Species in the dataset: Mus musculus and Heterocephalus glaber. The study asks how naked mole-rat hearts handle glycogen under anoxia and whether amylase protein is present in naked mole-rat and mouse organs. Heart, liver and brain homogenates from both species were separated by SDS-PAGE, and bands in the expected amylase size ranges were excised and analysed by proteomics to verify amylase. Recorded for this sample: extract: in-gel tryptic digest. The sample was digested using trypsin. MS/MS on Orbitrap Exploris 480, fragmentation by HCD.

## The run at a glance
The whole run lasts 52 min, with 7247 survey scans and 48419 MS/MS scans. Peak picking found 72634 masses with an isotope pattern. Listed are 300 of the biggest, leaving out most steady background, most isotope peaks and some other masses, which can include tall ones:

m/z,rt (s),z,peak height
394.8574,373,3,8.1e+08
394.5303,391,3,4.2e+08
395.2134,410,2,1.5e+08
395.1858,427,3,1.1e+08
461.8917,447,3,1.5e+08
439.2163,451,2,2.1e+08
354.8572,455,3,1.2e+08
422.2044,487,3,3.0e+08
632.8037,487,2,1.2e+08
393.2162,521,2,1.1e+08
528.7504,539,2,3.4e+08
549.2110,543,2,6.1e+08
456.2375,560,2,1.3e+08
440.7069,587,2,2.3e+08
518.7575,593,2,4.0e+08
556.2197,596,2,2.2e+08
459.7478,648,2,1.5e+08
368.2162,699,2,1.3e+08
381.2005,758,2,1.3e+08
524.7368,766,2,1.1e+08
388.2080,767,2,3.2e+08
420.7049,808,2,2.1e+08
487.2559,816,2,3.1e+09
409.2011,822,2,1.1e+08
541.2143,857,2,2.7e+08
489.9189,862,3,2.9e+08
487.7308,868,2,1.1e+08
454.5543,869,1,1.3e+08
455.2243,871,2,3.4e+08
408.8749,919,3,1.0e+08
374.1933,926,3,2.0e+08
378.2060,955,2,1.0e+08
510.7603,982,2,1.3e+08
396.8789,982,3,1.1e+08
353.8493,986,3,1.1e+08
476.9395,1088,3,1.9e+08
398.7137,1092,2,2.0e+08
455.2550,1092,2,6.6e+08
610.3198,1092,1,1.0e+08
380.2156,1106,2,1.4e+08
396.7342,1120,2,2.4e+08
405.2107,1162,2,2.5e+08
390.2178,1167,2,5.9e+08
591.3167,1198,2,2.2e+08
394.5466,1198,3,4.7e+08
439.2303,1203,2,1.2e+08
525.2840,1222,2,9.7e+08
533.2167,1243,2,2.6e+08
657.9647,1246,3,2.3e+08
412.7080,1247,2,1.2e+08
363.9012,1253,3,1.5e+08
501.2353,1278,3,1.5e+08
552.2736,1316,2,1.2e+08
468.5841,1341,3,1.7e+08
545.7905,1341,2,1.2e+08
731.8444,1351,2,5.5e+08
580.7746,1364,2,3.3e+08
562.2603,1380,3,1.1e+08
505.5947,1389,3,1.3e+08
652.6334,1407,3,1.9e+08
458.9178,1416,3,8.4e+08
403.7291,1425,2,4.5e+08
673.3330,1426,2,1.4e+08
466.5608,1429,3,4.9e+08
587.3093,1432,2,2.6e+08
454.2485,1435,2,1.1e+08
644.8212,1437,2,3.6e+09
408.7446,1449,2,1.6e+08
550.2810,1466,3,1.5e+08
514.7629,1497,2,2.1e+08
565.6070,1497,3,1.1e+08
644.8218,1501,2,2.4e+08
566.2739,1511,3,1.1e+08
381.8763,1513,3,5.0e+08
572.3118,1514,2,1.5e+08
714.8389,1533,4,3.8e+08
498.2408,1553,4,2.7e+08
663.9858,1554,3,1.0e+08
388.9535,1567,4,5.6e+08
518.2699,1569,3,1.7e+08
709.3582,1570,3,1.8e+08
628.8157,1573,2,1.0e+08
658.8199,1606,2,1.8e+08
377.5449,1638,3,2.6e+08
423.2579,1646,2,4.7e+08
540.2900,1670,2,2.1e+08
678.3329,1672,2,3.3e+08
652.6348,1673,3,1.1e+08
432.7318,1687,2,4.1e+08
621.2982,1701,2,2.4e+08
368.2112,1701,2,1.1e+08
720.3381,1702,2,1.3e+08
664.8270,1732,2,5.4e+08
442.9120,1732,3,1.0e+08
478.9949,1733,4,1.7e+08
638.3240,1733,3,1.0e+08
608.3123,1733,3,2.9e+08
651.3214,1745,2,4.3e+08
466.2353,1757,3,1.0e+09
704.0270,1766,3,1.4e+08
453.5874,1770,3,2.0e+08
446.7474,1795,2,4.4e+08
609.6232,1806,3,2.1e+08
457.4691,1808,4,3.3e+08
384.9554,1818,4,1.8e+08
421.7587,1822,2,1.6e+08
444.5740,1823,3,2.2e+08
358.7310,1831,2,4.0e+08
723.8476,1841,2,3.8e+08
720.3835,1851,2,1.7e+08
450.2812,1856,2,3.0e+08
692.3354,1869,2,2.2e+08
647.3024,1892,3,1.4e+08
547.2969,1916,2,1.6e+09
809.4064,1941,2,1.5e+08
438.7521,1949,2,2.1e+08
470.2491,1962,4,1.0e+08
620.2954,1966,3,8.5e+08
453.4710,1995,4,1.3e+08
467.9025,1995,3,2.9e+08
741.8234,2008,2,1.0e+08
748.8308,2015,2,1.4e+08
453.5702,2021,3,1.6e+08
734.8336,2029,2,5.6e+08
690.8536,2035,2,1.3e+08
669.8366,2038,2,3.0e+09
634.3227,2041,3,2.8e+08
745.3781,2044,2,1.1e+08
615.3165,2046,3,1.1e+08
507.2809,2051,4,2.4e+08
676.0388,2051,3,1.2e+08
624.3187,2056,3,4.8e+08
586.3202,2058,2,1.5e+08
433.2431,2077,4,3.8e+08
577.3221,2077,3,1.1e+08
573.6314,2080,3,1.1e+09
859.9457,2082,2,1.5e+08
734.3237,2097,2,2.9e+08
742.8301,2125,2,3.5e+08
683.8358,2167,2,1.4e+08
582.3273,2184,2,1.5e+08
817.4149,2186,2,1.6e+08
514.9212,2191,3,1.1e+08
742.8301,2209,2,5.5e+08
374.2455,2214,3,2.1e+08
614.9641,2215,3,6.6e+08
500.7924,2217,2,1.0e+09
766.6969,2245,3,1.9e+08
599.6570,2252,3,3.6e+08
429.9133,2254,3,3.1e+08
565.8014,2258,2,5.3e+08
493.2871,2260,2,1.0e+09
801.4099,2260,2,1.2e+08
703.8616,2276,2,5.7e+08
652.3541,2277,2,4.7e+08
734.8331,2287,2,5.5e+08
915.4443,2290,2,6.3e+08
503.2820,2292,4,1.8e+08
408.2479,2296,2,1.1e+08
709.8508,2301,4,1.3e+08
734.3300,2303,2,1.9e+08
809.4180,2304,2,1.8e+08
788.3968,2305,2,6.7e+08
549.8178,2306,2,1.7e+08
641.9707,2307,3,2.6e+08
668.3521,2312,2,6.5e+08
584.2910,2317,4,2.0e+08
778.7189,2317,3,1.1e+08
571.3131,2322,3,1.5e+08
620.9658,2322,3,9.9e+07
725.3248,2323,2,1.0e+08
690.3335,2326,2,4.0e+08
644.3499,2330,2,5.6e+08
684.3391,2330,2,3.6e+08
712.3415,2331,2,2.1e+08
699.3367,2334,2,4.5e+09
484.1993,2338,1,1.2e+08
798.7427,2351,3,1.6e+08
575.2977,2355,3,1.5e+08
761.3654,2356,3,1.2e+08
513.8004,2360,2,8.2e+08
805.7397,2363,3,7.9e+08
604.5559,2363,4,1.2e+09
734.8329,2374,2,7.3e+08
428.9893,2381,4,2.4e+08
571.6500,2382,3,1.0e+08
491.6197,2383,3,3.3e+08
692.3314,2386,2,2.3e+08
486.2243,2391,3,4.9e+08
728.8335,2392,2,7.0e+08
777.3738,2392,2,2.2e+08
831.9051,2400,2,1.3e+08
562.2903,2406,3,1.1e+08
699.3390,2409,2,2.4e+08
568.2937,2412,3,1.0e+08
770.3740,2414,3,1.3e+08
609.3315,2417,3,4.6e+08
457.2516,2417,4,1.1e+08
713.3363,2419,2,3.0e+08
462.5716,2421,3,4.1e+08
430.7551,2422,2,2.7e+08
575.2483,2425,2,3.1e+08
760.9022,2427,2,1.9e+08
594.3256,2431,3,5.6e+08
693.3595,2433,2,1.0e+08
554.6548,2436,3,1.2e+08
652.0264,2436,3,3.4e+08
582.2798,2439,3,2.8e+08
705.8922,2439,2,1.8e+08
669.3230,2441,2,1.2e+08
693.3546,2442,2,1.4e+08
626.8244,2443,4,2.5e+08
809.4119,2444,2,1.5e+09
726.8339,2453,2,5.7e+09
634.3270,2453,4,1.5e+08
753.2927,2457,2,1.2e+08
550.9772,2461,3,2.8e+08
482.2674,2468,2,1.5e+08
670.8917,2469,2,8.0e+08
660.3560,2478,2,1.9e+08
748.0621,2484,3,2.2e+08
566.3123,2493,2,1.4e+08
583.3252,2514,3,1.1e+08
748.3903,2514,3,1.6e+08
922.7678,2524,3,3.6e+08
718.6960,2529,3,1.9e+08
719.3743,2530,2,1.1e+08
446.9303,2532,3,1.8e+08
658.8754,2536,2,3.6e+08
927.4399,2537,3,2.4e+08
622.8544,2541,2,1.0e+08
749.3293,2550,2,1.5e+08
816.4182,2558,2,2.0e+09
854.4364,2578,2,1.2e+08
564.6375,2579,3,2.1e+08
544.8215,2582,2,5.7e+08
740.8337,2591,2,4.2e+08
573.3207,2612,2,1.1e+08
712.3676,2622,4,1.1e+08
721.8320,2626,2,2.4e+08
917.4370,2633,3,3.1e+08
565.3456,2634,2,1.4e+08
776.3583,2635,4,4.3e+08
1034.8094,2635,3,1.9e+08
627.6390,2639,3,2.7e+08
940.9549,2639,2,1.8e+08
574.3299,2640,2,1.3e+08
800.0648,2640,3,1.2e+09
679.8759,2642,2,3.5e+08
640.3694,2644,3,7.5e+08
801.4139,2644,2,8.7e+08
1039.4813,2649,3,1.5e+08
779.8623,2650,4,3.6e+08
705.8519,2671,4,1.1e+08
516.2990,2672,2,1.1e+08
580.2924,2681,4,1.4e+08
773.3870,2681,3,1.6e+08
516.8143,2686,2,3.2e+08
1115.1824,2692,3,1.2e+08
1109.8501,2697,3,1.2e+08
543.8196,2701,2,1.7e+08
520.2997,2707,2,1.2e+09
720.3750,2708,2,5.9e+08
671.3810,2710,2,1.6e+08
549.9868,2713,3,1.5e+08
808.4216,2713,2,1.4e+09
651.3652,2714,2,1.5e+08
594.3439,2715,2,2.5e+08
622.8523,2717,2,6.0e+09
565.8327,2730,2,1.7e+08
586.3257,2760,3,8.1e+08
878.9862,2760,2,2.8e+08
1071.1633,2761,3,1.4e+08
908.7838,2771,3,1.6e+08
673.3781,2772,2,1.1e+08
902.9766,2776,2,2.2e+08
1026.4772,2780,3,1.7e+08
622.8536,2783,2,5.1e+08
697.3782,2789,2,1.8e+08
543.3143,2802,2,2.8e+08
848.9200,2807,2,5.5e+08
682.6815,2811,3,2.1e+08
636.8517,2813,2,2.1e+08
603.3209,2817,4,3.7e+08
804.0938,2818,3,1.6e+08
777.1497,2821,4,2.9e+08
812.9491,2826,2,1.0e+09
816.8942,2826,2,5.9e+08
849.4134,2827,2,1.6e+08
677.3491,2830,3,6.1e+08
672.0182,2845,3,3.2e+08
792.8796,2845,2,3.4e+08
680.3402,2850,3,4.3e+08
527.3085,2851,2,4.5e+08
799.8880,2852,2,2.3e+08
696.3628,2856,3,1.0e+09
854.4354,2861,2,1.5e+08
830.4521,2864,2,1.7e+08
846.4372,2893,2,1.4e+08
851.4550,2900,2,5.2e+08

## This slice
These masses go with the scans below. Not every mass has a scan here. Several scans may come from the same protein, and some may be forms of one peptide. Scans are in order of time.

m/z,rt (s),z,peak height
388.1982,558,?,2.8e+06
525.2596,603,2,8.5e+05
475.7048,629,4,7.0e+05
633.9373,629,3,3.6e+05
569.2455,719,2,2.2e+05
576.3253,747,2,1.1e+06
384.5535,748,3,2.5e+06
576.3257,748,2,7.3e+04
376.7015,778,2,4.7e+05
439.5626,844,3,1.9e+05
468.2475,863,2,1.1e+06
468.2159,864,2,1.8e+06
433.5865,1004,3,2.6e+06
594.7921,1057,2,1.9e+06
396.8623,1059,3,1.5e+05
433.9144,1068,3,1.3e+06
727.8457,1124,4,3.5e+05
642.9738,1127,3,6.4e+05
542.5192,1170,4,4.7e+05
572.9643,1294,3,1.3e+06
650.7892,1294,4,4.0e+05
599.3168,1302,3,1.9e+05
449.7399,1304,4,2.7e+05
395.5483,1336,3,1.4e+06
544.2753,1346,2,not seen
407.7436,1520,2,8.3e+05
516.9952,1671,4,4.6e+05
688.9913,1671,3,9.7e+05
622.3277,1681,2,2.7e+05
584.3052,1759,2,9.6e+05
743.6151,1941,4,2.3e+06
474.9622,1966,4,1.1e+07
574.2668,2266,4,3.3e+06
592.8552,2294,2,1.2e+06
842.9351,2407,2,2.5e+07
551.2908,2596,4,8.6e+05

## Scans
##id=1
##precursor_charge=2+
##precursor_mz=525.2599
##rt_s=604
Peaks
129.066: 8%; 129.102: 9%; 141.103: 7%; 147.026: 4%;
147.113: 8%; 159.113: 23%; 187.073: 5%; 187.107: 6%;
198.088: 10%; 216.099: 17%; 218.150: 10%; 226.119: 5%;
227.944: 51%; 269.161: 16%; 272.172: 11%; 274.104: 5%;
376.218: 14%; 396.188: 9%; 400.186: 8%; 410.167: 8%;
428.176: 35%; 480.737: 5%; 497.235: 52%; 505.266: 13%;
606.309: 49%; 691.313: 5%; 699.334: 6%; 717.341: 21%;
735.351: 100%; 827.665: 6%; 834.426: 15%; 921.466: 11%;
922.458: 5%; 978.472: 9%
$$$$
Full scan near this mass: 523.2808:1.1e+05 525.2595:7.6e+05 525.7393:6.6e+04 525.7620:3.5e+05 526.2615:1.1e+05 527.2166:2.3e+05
Candidates, best first:
- AGSVETESAAK | near certain
From: Neuromodulin (GAP43, A0A0P6J110, Heterocephalus glaber)
Interpreted peaks: 129.07 = b2, 129.10 = y1-H2O, 147.11 = y1, 159.11 = int(SV-CO), 187.11 = int(SV), 198.09 = b3-H2O, 216.10 = b3, 218.15 = y2, 376.22 = y4, 480.74 = y10-H2O++, 505.27 = y5, 606.31 = y6, 717.34 = y7-H2O, 735.35 = y7, 834.43 = y8, 921.47 = y9, 978.47 = y10

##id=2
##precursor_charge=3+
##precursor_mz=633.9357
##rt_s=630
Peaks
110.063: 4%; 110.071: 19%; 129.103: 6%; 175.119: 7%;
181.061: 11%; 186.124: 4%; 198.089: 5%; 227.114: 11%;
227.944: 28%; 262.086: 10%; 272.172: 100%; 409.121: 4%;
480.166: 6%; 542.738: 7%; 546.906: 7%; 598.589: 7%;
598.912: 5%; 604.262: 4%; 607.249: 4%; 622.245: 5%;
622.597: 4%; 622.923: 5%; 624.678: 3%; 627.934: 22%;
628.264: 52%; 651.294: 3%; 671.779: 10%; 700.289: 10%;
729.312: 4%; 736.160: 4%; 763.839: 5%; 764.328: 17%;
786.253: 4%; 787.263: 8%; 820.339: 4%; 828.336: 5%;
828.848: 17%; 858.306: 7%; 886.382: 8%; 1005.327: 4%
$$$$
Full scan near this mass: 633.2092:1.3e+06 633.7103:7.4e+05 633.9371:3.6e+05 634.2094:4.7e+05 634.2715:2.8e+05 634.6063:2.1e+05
Candidates, best first:
- QDEGKEEEREADQEHA | near certain
From: Neuromodulin (GAP43, A0A0P6J110, Heterocephalus glaber)
Interpreted peaks: 110.07 = imm H, 186.12 = int(GK), 227.11 = y2, 542.74 = y9++, 607.25 = y10++, 627.93 = precursor-H2O+++, 628.26 = precursor-NH3+++, 651.29 = b11++, 671.78 = y11++, 700.29 = b12-NH3++, 764.33 = y13++, 820.34 = y14-NH3++, 828.34 = b14-H2O++, 828.85 = y14++, 886.38 = y15++

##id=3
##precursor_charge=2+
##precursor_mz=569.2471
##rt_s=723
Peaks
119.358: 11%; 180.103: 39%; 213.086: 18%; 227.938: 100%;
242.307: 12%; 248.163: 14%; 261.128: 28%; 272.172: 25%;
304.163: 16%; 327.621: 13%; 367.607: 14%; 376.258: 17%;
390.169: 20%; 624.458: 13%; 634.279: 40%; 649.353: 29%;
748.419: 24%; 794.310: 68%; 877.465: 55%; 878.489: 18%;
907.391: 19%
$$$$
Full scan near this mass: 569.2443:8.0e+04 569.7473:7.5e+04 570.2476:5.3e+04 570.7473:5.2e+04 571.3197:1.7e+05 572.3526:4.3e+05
Candidates, best first:
- ETIC(cam)SQDER | very likely
From: Coronin-1C (Coro1c, Q9WUM4, Mus musculus)
Interpreted peaks: 213.09 = b2-H2O, 304.16 = y2, 634.28 = y5, 794.31 = y6, 907.39 = y7
Another precursor seems to contribute: LM(ox)EVSADKTK (2+, m/z 569.30): 248.16 = y2, 261.13 = b2, 376.26 = y3, 390.17 = b3, 649.35 = y6, 748.42 = y7, 877.47 = y8

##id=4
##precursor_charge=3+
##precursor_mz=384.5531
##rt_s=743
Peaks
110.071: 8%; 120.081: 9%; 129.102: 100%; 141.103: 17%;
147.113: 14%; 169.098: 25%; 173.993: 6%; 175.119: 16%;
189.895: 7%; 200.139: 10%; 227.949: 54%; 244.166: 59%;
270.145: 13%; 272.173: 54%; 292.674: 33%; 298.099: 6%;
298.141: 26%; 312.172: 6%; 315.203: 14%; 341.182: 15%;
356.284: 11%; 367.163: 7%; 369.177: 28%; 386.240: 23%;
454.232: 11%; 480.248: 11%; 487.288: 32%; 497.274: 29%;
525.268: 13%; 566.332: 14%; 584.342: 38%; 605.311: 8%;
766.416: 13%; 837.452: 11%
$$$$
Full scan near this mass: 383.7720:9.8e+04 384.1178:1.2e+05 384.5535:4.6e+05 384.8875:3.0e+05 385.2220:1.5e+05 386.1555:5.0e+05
Candidates, best first:
- AKPAEAPTAAPK | near certain
From: Dihydrolipoyllysine-residue succinyltransferase component of 2-oxoglutarate dehydrogenase complex, mitochondrial (DLST, G5C1L8, Heterocephalus glaber)
Interpreted peaks: 129.10 = y1-H2O, 141.10 = int(PA-CO), 147.11 = y1, 169.10 = int(PA), 200.14 = b2, 244.17 = y2, 270.15 = int(APT), 292.67 = y6++, 298.14 = int(PAE), 315.20 = y3, 341.18 = int(APTA), 369.18 = int(PAEA), 386.24 = y4, 480.25 = b5-NH3, 487.29 = y5, 497.27 = b5, 566.33 = y6-H2O, 584.34 = y6, 766.42 = b8, 837.45 = b9

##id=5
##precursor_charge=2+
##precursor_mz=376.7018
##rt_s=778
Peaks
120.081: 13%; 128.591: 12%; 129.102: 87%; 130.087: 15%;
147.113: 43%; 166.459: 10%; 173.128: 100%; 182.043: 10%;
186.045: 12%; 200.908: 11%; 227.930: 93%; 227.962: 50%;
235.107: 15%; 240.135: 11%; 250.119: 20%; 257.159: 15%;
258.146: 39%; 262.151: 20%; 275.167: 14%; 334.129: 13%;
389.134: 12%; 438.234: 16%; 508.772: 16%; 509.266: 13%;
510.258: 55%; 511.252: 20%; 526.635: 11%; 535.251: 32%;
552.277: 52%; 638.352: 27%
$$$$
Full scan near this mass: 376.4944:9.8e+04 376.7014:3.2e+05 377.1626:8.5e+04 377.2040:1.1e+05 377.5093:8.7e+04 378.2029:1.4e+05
Candidates, best first: unassigned

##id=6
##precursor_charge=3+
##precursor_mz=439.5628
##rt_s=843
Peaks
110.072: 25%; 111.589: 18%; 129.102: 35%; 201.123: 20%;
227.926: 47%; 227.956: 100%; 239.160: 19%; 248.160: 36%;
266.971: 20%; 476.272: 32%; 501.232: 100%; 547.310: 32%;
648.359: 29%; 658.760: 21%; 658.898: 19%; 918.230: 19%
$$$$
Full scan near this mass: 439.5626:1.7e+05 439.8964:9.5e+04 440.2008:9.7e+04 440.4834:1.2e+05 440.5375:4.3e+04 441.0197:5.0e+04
Candidates, best first:
- KEGEGPATAEVTK | very likely
From: Neuromodulin (GAP43, A0A0P6J110, Heterocephalus glaber)
Interpreted peaks: 129.10 = y1-H2O, 248.16 = y2, 476.27 = y4, 501.23 = b5, 547.31 = y5, 648.36 = y6

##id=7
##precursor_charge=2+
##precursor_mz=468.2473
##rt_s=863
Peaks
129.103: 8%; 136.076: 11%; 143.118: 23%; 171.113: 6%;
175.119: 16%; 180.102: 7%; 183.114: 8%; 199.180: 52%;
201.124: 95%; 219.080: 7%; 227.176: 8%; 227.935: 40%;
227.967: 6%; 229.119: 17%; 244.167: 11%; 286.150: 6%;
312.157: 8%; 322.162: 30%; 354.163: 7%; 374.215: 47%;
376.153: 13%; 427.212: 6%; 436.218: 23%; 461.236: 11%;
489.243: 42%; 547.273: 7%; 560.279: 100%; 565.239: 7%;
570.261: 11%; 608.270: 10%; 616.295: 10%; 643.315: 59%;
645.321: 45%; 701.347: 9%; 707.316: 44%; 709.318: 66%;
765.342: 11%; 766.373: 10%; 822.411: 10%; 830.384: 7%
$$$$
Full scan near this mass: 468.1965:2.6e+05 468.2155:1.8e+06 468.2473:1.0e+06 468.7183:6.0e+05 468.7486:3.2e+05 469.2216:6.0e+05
Candidates, best first:
- LITM(ox)EQGK | near certain
From: Methylmalonate-semialdehyde/malonate-semialdehyde dehydrogenase [acylating], mitochondrial (Aldh6a1, A0AAX6NUR8, Heterocephalus glaber)
Interpreted peaks: 129.10 = y1-H2O, 199.18 = a2, 227.18 = b2, 461.24 = y4, 608.27 = y5, 645.32 = y6-CH4SO, 709.32 = y6, 822.41 = y7

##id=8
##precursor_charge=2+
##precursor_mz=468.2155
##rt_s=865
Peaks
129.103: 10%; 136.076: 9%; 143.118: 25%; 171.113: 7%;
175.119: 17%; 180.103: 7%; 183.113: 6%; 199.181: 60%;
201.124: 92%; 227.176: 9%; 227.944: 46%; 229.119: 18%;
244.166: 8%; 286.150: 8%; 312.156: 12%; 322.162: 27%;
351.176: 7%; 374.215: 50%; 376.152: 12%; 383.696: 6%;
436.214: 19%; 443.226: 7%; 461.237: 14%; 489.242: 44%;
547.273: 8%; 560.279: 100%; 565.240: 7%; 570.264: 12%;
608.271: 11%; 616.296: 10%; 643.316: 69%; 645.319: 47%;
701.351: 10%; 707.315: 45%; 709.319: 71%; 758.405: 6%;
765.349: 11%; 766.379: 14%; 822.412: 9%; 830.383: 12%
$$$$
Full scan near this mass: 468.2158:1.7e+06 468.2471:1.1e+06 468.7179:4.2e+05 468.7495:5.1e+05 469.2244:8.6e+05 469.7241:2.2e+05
Candidates, best first:
- DLM(ox)ADAQR | near certain
From: Arylsulfatase A (Arsa, P50428, Mus musculus)
Interpreted peaks: 175.12 = y1, 201.12 = a2, 229.12 = b2, 286.15 = y2-NH3, 312.16 = b3-CH4SO, 374.22 = y3, 376.15 = b3, 489.24 = y4, 560.28 = y5, 643.32 = y6-CH4SO, 707.32 = y6

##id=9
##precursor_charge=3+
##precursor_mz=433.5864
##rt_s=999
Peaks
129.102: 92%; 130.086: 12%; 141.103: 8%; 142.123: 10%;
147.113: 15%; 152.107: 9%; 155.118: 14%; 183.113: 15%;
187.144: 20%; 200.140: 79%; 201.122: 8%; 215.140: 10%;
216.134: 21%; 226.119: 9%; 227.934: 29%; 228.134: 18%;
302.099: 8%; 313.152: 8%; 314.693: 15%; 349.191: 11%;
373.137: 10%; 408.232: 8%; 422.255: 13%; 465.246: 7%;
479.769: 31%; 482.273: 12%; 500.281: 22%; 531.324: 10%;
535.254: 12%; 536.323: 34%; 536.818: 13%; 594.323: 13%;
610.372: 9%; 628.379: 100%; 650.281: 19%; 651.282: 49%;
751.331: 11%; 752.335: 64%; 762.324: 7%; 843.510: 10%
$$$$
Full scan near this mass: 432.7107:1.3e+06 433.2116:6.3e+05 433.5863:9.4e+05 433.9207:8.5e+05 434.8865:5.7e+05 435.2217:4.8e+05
Candidates, best first:
- NILDSKPAANKK | near certain
From: Coronin-1C (Coro1c, Q9WUM4, Mus musculus)
Interpreted peaks: 129.10 = y1-H2O, 130.09 = y1-NH3, 147.11 = y1, 200.14 = a2, 228.13 = b2, 314.69 = y6++, 422.26 = y8++, 479.77 = y9++, 482.27 = int(PAANK), 531.32 = y5, 628.38 = y6, 843.51 = y8
Another precursor seems to contribute: LTDADAMK (2+, m/z 432.71): 215.14 = b2, 349.19 = y3, 535.25 = y5, 650.28 = y6, 751.33 = y7

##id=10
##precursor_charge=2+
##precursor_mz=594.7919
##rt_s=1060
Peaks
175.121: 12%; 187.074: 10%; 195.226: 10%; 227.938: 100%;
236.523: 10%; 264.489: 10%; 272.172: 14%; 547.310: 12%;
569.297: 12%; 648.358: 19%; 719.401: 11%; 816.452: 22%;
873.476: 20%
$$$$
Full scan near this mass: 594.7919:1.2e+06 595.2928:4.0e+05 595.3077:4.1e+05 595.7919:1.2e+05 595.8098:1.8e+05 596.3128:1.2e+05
Candidates, best first:
- EGEGPATAEVTK | near certain
From: Neuromodulin (GAP43, A0A0P6J110, Heterocephalus glaber)
Interpreted peaks: 187.07 = b2, 547.31 = y5, 569.30 = int(PATAEV), 648.36 = y6, 719.40 = y7, 816.45 = y8, 873.48 = y9

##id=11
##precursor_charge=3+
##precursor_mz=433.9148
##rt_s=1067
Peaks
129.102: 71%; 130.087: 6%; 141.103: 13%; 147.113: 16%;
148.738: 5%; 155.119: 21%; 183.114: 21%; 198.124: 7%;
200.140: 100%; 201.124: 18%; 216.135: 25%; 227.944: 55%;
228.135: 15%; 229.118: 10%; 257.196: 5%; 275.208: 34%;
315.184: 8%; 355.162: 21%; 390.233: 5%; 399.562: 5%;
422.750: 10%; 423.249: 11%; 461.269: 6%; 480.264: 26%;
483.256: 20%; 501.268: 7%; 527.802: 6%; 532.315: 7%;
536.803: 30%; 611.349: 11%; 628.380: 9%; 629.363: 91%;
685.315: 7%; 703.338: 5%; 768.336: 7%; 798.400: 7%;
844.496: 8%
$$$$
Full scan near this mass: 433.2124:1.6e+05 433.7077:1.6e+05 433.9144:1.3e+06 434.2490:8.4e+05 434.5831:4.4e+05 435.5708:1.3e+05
Compared with scan 9, this peptide measures about 0.99 Da heavier. Recurring here: that scan's b2 and y1. Shifted by that mass, divided by the ion's charge: scan 9's y5 to 532.32, y6 to 629.36, y6++ to 315.18, y8 to 844.50, y8++ to 422.75.
Candidates, best first:
- NILDSKPAAN(deam)KK | near certain
From: Coronin-1C (Coro1c, Q9WUM4, Mus musculus)
Interpreted peaks: 129.10 = y1-H2O, 130.09 = y1-NH3, 147.11 = y1, 198.12 = int(SK-H2O), 200.14 = a2, 201.12 = int(LD-CO), 216.14 = int(SK), 228.14 = b2, 229.12 = int(LD), 257.20 = y2-H2O, 275.21 = y2, 315.18 = y6++, 355.16 = int(PAAN(deam)), 390.23 = y3, 422.75 = y8++, 423.25 = y8++ 13C, 461.27 = y4, 480.26 = y9++, 483.26 = int(PAAN(deam)K), 527.80 = y10-H2O++, 532.32 = y5, 536.80 = y10++, 629.36 = y6, 844.50 = y8

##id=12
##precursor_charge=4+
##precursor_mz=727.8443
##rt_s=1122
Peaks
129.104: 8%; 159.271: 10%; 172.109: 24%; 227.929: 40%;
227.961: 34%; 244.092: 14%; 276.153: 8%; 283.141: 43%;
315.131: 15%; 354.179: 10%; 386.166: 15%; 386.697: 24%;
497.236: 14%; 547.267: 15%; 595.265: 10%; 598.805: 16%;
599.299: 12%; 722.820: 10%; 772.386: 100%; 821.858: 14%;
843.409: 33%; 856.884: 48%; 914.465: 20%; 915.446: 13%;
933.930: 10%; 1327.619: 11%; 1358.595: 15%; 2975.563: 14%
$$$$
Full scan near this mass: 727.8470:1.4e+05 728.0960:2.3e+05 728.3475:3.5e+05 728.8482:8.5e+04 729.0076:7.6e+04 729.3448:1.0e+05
Candidates, best first:
- AGDAASEEKGKGEGAPDAAPGQAAPQAAEEK | very likely
From: Neuromodulin (GAP43, A0A0P6J110, Heterocephalus glaber)
Interpreted peaks: 129.10 = y1-H2O, 244.09 = b3, 276.15 = y2, 283.14 = int(PGQ), 315.13 = b4, 354.18 = int(APGQ), 386.17 = b5, 386.70 = y7++, 497.24 = int(PQAAE), 547.27 = y5, 598.81 = y12++, 772.39 = y7, 843.41 = y8, 856.88 = b19++, 914.47 = y9, 933.93 = b21++, 1358.60 = b15

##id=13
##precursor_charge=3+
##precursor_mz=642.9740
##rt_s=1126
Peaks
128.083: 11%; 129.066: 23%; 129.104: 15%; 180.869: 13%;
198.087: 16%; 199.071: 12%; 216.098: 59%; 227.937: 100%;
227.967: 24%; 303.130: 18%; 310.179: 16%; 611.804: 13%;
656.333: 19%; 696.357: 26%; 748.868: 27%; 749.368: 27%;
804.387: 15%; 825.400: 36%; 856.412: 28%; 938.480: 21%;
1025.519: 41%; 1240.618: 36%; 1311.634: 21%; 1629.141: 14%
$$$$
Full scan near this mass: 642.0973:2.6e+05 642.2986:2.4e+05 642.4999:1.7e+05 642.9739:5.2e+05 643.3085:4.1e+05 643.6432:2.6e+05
Candidates, best first:
- TNSQGQASQSLEEEKYK | near certain
From: Abscission/NoCut checkpoint regulator (Zfyve19, Q9DAZ9, Mus musculus)
Interpreted peaks: 129.10 = y1-H2O, 198.09 = b2-H2O, 199.07 = b2-NH3, 216.10 = b2, 303.13 = b3, 310.18 = y2, 611.80 = y10-H2O++, 656.33 = y11++, 696.36 = y5, 748.87 = y13++, 749.37 = y13++ 13C, 804.39 = y14-NH3++, 825.40 = y6, 856.41 = y15++, 938.48 = y7, 1025.52 = y8, 1240.62 = y10, 1311.63 = y11

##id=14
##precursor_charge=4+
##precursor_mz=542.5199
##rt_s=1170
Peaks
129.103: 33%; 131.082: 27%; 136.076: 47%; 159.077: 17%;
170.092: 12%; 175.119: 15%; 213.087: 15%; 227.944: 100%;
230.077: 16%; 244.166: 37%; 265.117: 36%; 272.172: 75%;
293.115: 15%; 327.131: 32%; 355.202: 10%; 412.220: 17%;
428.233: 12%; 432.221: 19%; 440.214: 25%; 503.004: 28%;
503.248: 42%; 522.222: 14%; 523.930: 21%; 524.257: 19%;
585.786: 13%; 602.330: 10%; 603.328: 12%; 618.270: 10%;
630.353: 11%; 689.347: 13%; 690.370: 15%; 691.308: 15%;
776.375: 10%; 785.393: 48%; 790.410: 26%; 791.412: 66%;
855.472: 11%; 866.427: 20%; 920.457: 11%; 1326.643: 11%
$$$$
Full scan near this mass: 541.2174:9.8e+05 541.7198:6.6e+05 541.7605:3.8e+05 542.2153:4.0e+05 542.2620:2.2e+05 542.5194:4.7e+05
Candidates, best first:
- ASPDNLPSSKAEDGPAKEEPK | very likely
From: Neuromodulin (GAP43, A0A0P6J110, Heterocephalus glaber)
Interpreted peaks: 129.10 = y1-H2O, 131.08 = a2, 159.08 = b2, 244.17 = y2, 327.13 = int(PDN), 355.20 = y3-H2O, 412.22 = int(NLPS), 428.23 = y8++, 440.21 = int(PDNL), 503.00 = y19++++, 523.93 = y15+++, 585.79 = y11++, 785.39 = y15++

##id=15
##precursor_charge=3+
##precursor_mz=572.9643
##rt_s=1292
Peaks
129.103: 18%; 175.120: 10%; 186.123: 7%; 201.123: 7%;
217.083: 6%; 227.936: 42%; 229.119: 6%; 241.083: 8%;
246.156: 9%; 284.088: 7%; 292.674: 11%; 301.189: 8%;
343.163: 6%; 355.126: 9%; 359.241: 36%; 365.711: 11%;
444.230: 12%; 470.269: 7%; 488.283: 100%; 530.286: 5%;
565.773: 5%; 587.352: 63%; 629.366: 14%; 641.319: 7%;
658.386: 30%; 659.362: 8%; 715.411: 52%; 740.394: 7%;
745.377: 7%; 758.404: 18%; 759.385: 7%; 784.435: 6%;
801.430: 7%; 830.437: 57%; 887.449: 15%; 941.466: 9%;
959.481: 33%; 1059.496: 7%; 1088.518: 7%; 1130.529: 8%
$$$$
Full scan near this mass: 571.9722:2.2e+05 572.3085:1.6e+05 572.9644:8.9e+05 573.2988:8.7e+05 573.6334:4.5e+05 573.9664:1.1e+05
Candidates, best first:
- RYPSQPQGDTVELAR | toss-up
From: Alpha-N-acetylglucosaminidase (Naglu, A0AAX6PV80, Heterocephalus glaber), if the peptide is right
Interpreted peaks: 175.12 = y1, 246.16 = y2, 359.24 = y3, 470.27 = y4-H2O, 488.28 = y4, 565.77 = b10++, 587.35 = y5, 1130.53 = b10

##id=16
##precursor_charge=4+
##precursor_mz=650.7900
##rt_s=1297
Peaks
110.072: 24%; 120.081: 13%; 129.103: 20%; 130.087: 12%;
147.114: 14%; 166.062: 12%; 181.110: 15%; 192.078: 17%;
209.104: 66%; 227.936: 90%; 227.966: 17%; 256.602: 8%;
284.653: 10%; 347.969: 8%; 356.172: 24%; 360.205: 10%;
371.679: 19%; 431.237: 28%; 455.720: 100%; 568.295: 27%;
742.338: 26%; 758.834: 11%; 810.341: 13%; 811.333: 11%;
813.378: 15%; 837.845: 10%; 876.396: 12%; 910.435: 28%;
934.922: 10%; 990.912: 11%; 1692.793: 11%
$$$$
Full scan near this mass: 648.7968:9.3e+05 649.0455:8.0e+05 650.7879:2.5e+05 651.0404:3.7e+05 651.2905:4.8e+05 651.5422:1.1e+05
Candidates, best first:
- AHFFTQGSAHSDTTSDPAC(pam)HAANR | toss-up
From: Arylsulfatase A (Arsa, P50428, Mus musculus), if the peptide is right
Interpreted peaks: 110.07 = imm H, 120.08 = imm F, 181.11 = a2, 209.10 = b2, 284.65 = y5++, 356.17 = b3, 360.21 = y3, 371.68 = y6++, 431.24 = y4, 455.72 = y8++, 568.30 = y5, 742.34 = y6, 758.83 = y14++, 813.38 = y7, 876.40 = b8, 910.44 = y8

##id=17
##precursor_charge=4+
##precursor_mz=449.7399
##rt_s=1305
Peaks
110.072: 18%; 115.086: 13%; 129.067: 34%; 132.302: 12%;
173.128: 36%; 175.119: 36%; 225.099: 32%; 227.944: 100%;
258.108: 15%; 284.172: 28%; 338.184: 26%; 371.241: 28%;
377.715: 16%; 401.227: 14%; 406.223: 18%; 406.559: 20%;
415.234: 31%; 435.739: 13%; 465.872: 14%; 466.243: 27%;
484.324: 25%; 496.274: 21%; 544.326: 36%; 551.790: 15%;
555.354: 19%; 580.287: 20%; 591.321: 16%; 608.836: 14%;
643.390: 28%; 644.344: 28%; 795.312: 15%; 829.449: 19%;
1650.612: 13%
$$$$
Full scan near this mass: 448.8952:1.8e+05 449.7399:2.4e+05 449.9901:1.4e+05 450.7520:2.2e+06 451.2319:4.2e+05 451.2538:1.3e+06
Candidates, best first:
- SHIGANPQNQGHALPVR | near certain
From: Mitochondrial ribonuclease P catalytic subunit (Prorp, Q8JZY4, Mus musculus)
Interpreted peaks: 110.07 = imm H, 175.12 = y1, 225.10 = b2, 338.18 = b3, 371.24 = y3, 406.22 = y11+++, 406.56 = y11+++ 13C, 466.24 = b5, 484.32 = y4, 496.27 = y9++, 551.79 = y10-NH3++, 555.35 = y5, 580.29 = b6, 608.84 = y11++

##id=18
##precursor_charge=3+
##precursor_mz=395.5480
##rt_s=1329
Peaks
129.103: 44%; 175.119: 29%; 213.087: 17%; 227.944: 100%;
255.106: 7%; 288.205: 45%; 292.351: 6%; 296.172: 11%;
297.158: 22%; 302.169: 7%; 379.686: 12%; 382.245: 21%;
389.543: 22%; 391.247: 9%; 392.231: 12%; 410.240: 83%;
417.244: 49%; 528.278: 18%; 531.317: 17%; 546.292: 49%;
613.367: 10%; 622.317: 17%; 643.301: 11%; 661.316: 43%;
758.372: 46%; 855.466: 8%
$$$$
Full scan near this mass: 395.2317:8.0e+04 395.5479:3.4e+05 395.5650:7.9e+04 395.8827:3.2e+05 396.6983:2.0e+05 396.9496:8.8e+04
Candidates, best first:
- QGKIPDEELR | near certain
From: Endophilin-A2 (Sh3gl1, Q62419, Mus musculus) (or a close relative)
Interpreted peaks: 175.12 = y1, 213.09 = int(PD), 288.21 = y2, 296.17 = b3-H2O, 297.16 = b3-NH3, 379.69 = y6++, 389.54 = precursor-H2O+++, 410.24 = b4-NH3, 417.24 = y3, 528.28 = y4-H2O, 546.29 = y4, 622.32 = b6-NH3, 643.30 = y5-H2O, 661.32 = y5, 758.37 = y6

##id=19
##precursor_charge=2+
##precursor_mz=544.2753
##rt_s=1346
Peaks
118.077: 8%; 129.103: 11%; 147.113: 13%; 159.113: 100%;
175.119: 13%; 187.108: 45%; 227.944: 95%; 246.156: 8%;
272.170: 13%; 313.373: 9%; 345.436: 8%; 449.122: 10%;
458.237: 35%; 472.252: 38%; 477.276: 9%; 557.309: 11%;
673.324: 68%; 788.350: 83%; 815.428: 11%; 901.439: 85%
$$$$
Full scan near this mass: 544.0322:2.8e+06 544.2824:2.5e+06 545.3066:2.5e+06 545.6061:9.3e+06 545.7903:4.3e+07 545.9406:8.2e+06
Candidates, best first:
- SVLDSNPEAR | near certain
From: MTOR-associated protein MEAK7 (Meak7, Q8K0P3, Mus musculus)
Interpreted peaks: 159.11 = a2, 175.12 = y1, 187.11 = b2, 246.16 = y2, 472.25 = y4, 673.32 = y6, 788.35 = y7, 901.44 = y8

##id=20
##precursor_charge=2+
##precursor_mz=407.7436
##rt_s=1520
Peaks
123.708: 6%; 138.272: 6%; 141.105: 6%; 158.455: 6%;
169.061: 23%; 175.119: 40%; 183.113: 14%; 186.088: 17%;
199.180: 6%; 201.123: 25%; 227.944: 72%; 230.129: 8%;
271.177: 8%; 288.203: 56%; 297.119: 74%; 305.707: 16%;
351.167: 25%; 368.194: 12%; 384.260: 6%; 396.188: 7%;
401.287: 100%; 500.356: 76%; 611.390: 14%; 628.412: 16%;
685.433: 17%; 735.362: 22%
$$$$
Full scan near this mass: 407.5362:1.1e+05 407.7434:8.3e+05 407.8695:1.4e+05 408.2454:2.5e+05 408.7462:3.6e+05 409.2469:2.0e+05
Candidates, best first:
- EGQVLLR | near certain
From: Cytosolic iron-sulfur assembly component 3 (Ciao3, Q7TMW6, Mus musculus)
Interpreted peaks: 169.06 = b2-H2O, 175.12 = y1, 186.09 = int(GQ), 271.18 = y2-NH3, 288.20 = y2, 297.12 = b3-H2O, 384.26 = y3-NH3, 396.19 = b4-H2O, 401.29 = y3, 500.36 = y4, 611.39 = y5-NH3, 628.41 = y5, 685.43 = y6

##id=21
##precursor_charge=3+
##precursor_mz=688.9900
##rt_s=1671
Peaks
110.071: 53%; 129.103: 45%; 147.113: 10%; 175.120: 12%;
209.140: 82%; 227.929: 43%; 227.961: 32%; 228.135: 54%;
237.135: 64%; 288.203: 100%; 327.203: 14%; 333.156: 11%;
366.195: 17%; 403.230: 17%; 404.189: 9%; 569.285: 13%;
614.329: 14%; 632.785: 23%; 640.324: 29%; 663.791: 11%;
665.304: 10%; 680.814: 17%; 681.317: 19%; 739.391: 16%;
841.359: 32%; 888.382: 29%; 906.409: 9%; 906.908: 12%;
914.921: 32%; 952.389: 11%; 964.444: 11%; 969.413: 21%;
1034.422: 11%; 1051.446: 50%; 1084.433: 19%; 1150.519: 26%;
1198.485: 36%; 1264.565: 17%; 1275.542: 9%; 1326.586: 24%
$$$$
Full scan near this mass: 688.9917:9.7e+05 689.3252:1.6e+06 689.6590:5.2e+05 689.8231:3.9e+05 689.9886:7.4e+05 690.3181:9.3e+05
Candidates, best first:
- HVFGQAVKNDQC(cam)YDDIR | near certain
From: Coronin-1C (Coro1c, Q9WUM4, Mus musculus)
Interpreted peaks: 110.07 = imm H, 175.12 = y1, 209.14 = a2, 237.14 = b2, 288.20 = y2, 333.16 = int(FGQ), 366.20 = b3-H2O, 403.23 = y3, 569.29 = b5, 640.32 = b6, 663.79 = y10++, 681.32 = y5, 739.39 = b7, 841.36 = y6, 906.41 = y15-NH3++, 906.91 = y15-NH3++ 13C, 914.92 = y15++, 952.39 = y7-NH3, 964.44 = y16++, 969.41 = y7, 1084.43 = y8, 1198.49 = y9, 1326.59 = y10

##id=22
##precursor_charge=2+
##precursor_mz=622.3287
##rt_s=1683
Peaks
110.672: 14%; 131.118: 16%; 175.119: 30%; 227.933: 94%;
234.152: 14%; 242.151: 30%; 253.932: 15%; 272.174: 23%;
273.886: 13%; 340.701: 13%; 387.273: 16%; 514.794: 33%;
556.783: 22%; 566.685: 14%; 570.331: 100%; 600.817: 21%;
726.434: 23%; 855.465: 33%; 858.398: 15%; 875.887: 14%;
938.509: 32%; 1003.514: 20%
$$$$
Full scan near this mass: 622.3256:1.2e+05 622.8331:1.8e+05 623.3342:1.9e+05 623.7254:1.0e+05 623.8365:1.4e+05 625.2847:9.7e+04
Candidates, best first:
- LQM(ox)EGVPLGQR | near certain
From: Tetratricopeptide repeat protein 38 (Ttc38, A3KMP2, Mus musculus)
Interpreted peaks: 175.12 = y1, 242.15 = b2, 556.78 = y10-H2O++, 570.33 = y5, 726.43 = y7, 855.47 = y8, 938.51 = y9-CH4SO

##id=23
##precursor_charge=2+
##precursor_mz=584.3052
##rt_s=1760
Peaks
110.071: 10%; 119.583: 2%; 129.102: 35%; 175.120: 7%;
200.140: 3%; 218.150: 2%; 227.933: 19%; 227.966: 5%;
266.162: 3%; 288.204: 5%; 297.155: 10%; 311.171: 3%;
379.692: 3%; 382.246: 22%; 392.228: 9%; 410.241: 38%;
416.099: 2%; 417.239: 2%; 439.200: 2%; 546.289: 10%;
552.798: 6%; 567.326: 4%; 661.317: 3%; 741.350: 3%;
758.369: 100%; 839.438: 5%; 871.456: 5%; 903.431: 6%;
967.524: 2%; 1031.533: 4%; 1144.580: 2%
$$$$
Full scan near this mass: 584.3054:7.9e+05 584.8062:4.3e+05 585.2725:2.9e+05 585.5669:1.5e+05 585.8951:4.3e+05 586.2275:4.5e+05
Relative to scan 18, the neutral mass is about 17.03 Da lighter. Recurring here: scan 18's y1, y2, y4, y5, y6 and y6++.
Candidates, best first:
- (pyro)-QGKIPDEELR | near certain
From: Endophilin-A2 (Sh3gl1, Q62419, Mus musculus) (or a close relative)
Interpreted peaks: 175.12 = y1, 288.20 = y2, 297.16 = b3, 379.69 = y6++, 382.25 = a4, 392.23 = b4-H2O, 410.24 = b4, 546.29 = y4, 661.32 = y5, 741.35 = y6-NH3, 758.37 = y6, 871.46 = y7

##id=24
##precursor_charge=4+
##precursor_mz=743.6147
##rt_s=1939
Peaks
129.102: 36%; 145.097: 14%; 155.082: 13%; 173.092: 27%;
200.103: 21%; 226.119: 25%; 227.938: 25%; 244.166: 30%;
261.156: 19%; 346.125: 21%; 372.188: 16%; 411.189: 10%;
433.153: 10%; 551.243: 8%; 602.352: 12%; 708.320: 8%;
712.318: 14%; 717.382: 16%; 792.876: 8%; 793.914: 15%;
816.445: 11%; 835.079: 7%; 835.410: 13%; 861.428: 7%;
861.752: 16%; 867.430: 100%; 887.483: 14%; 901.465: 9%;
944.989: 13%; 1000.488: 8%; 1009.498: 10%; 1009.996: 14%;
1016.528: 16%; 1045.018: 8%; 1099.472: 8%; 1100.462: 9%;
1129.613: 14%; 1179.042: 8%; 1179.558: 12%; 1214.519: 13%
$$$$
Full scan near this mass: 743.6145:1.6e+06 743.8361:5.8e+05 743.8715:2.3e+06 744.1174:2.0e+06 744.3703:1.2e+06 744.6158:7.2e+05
Candidates, best first:
- ATAQPPTDTAESSQAEEKLEAVDETKPK | near certain
From: Neuromodulin (GAP43, A0A0P6J110, Heterocephalus glaber)
Interpreted peaks: 129.10 = y1-H2O, 145.10 = a2, 155.08 = b2-H2O, 173.09 = b2, 200.10 = int(AQ), 226.12 = b3-H2O, 244.17 = y2, 346.13 = int(DET), 372.19 = b4, 411.19 = int(PPTD), 602.35 = y5, 717.38 = y6, 793.91 = y14++, 816.45 = y7, 835.08 = y23+++, 835.41 = y23+++ 13C, 867.43 = y24+++, 887.48 = y8, 901.47 = y16++, 944.99 = y17++, 1000.49 = y18-H2O++, 1009.50 = y18++, 1010.00 = y18++ 13C, 1016.53 = y9, 1045.02 = y19++, 1129.61 = y10

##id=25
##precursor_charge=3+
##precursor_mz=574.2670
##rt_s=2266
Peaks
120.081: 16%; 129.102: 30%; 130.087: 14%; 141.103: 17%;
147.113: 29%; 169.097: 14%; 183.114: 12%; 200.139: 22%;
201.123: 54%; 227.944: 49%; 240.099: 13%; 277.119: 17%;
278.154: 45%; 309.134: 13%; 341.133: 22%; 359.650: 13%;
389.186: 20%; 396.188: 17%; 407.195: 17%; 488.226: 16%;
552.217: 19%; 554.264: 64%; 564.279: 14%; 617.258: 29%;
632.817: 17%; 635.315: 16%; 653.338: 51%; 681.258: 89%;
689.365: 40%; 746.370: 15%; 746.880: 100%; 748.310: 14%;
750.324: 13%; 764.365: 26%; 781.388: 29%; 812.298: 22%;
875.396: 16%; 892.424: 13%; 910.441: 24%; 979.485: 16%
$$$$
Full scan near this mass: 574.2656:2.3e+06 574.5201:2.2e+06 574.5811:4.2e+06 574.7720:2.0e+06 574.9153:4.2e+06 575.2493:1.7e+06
Candidates, best first: no reliable match

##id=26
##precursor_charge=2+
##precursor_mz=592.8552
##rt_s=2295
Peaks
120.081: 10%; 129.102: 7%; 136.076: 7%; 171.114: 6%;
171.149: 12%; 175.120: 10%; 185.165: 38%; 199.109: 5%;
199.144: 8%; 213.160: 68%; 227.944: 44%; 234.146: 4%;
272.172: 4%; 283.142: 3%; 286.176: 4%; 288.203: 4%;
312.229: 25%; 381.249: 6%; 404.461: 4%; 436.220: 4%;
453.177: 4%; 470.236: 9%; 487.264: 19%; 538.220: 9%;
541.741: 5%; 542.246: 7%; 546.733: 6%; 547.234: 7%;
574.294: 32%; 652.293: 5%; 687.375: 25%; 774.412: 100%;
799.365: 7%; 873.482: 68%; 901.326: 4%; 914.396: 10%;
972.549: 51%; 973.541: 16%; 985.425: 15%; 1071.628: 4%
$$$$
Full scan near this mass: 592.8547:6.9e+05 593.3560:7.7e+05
Candidates, best first:
- LVVVSISPQSR | near certain
From: Cytosolic iron-sulfur assembly component 3 (Ciao3, Q7TMW6, Mus musculus)
Interpreted peaks: 171.15 = int(VV-CO), 175.12 = y1, 185.17 = a2, 199.14 = int(VV), 213.16 = b2, 286.18 = int(VVS), 312.23 = b3, 470.24 = y4-NH3, 487.26 = y4, 574.29 = y5, 687.38 = y6, 774.41 = y7, 873.48 = y8, 972.55 = y9, 1071.63 = y10

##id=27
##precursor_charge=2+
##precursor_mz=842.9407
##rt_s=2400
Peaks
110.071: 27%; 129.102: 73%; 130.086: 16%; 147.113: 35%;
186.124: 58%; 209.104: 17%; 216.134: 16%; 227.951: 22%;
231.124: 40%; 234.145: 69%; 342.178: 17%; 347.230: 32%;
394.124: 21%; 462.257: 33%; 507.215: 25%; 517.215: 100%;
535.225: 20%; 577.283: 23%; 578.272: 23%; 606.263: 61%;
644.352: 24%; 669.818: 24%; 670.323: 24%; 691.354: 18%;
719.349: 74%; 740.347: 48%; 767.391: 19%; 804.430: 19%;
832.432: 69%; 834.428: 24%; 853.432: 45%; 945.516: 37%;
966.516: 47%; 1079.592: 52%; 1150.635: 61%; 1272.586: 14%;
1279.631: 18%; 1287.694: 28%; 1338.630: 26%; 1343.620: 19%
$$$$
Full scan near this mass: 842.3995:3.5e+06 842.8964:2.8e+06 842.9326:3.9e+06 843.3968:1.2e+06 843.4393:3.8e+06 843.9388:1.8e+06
Candidates, best first: no reliable match

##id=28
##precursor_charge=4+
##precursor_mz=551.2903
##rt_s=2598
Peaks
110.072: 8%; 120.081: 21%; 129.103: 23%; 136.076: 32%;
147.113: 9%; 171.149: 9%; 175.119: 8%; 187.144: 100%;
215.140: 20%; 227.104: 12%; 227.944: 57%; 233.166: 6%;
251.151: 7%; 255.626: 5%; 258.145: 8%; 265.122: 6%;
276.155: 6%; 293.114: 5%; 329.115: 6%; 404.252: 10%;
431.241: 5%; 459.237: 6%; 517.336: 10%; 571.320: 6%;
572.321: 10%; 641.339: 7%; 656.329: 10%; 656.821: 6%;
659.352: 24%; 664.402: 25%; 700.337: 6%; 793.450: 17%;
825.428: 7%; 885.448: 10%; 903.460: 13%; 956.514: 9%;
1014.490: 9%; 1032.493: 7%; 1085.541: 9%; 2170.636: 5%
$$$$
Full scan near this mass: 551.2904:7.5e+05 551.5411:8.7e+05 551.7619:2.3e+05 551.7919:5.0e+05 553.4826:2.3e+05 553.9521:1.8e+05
Candidates, best first:
- TIEPIHLSPEEYEFLKEK | near certain
From: Mitochondrial ribonuclease P catalytic subunit (Prorp, Q8JZY4, Mus musculus)
Interpreted peaks: 110.07 = imm H, 120.08 = imm F, 129.10 = y1-H2O, 136.08 = imm Y, 147.11 = y1, 187.14 = a2, 215.14 = b2, 227.10 = int(EP), 251.15 = int(IH), 258.15 = y2-H2O, 276.16 = y2, 293.11 = int(EY), 404.25 = y3, 517.34 = y4, 656.33 = y10++, 664.40 = y5, 793.45 = y6, 956.51 = y7

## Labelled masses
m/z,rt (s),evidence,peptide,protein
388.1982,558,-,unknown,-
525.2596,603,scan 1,AGSVETESAAK,GAP43
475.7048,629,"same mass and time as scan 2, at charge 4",QDEGKEEEREADQEHA,GAP43
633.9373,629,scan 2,QDEGKEEEREADQEHA,GAP43
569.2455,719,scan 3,ETIC(cam)SQDER,Coro1c
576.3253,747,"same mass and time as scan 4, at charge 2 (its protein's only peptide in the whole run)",AKPAEAPTAAPK,DLST (rests on one peptide)
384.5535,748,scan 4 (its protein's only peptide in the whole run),AKPAEAPTAAPK,DLST (rests on one peptide)
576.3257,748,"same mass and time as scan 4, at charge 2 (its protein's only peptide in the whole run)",AKPAEAPTAAPK,DLST (rests on one peptide)
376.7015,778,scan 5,unknown,-
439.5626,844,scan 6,KEGEGPATAEVTK,GAP43
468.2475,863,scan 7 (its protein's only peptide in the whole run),LITM(ox)EQGK,Aldh6a1 (rests on one peptide)
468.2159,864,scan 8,DLM(ox)ADAQR,Arsa
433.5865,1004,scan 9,NILDSKPAANKK,Coro1c
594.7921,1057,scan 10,EGEGPATAEVTK,GAP43
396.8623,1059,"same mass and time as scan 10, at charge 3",EGEGPATAEVTK,GAP43
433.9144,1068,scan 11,NILDSKPAAN(deam)KK,Coro1c
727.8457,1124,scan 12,AGDAASEEKGKGEGAPDAAPGQAAPQAAEEK,GAP43
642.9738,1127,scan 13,TNSQGQASQSLEEEKYK,Zfyve19
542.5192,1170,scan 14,ASPDNLPSSKAEDGPAKEEPK,GAP43
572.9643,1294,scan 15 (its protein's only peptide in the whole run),RYPSQPQGDTVELAR (uncertain),"Naglu, if the peptide is right (rests on one peptide)"
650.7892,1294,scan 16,AHFFTQGSAHSDTTSDPAC(pam)HAANR (only a guess),"Arsa, if the peptide is right"
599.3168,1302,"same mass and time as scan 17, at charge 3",SHIGANPQNQGHALPVR,Prorp
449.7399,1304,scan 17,SHIGANPQNQGHALPVR,Prorp
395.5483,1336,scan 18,QGKIPDEELR,Sh3gl1 (or a close relative)
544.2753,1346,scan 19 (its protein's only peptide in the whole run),SVLDSNPEAR,Meak7 (rests on one peptide)
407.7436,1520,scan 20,EGQVLLR,Ciao3
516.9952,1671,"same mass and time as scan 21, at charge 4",HVFGQAVKNDQC(cam)YDDIR,Coro1c
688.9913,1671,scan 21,HVFGQAVKNDQC(cam)YDDIR,Coro1c
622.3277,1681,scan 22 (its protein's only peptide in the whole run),LQM(ox)EGVPLGQR,Ttc38 (rests on one peptide)
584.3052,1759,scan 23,(pyro)-QGKIPDEELR,Sh3gl1 (or a close relative)
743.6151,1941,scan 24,ATAQPPTDTAESSQAEEKLEAVDETKPK,GAP43
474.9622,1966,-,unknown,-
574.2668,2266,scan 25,unknown,-
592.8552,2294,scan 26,LVVVSISPQSR,Ciao3
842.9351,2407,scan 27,unknown,-
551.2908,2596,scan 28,TIEPIHLSPEEYEFLKEK,Prorp

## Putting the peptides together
- Scans 1, 2, 6, 10, 12, 14 and 24: 7 peptides of Neuromodulin (GAP43, A0A0P6J110, Heterocephalus glaber). These scans cover residues 82-94, 106-168, 194-221 and 226-241 of its 241 residues.
- Scans 3, 9, 11 and 21: 3 peptides of Coronin-1C (Coro1c, Q9WUM4, Mus musculus). These scans cover residues 12-28, 408-419 and 453-461 of its 474 residues.
- Scans 17 and 28: 2 peptides of Mitochondrial ribonuclease P catalytic subunit (Prorp, Q8JZY4, Mus musculus). These scans cover residues 93-109 and 351-368 of its 584 residues.
- Scans 20 and 26: 2 peptides of Cytosolic iron-sulfur assembly component 3 (Ciao3, Q7TMW6, Mus musculus). These scans cover residues 111-121 and 357-363 of its 476 residues.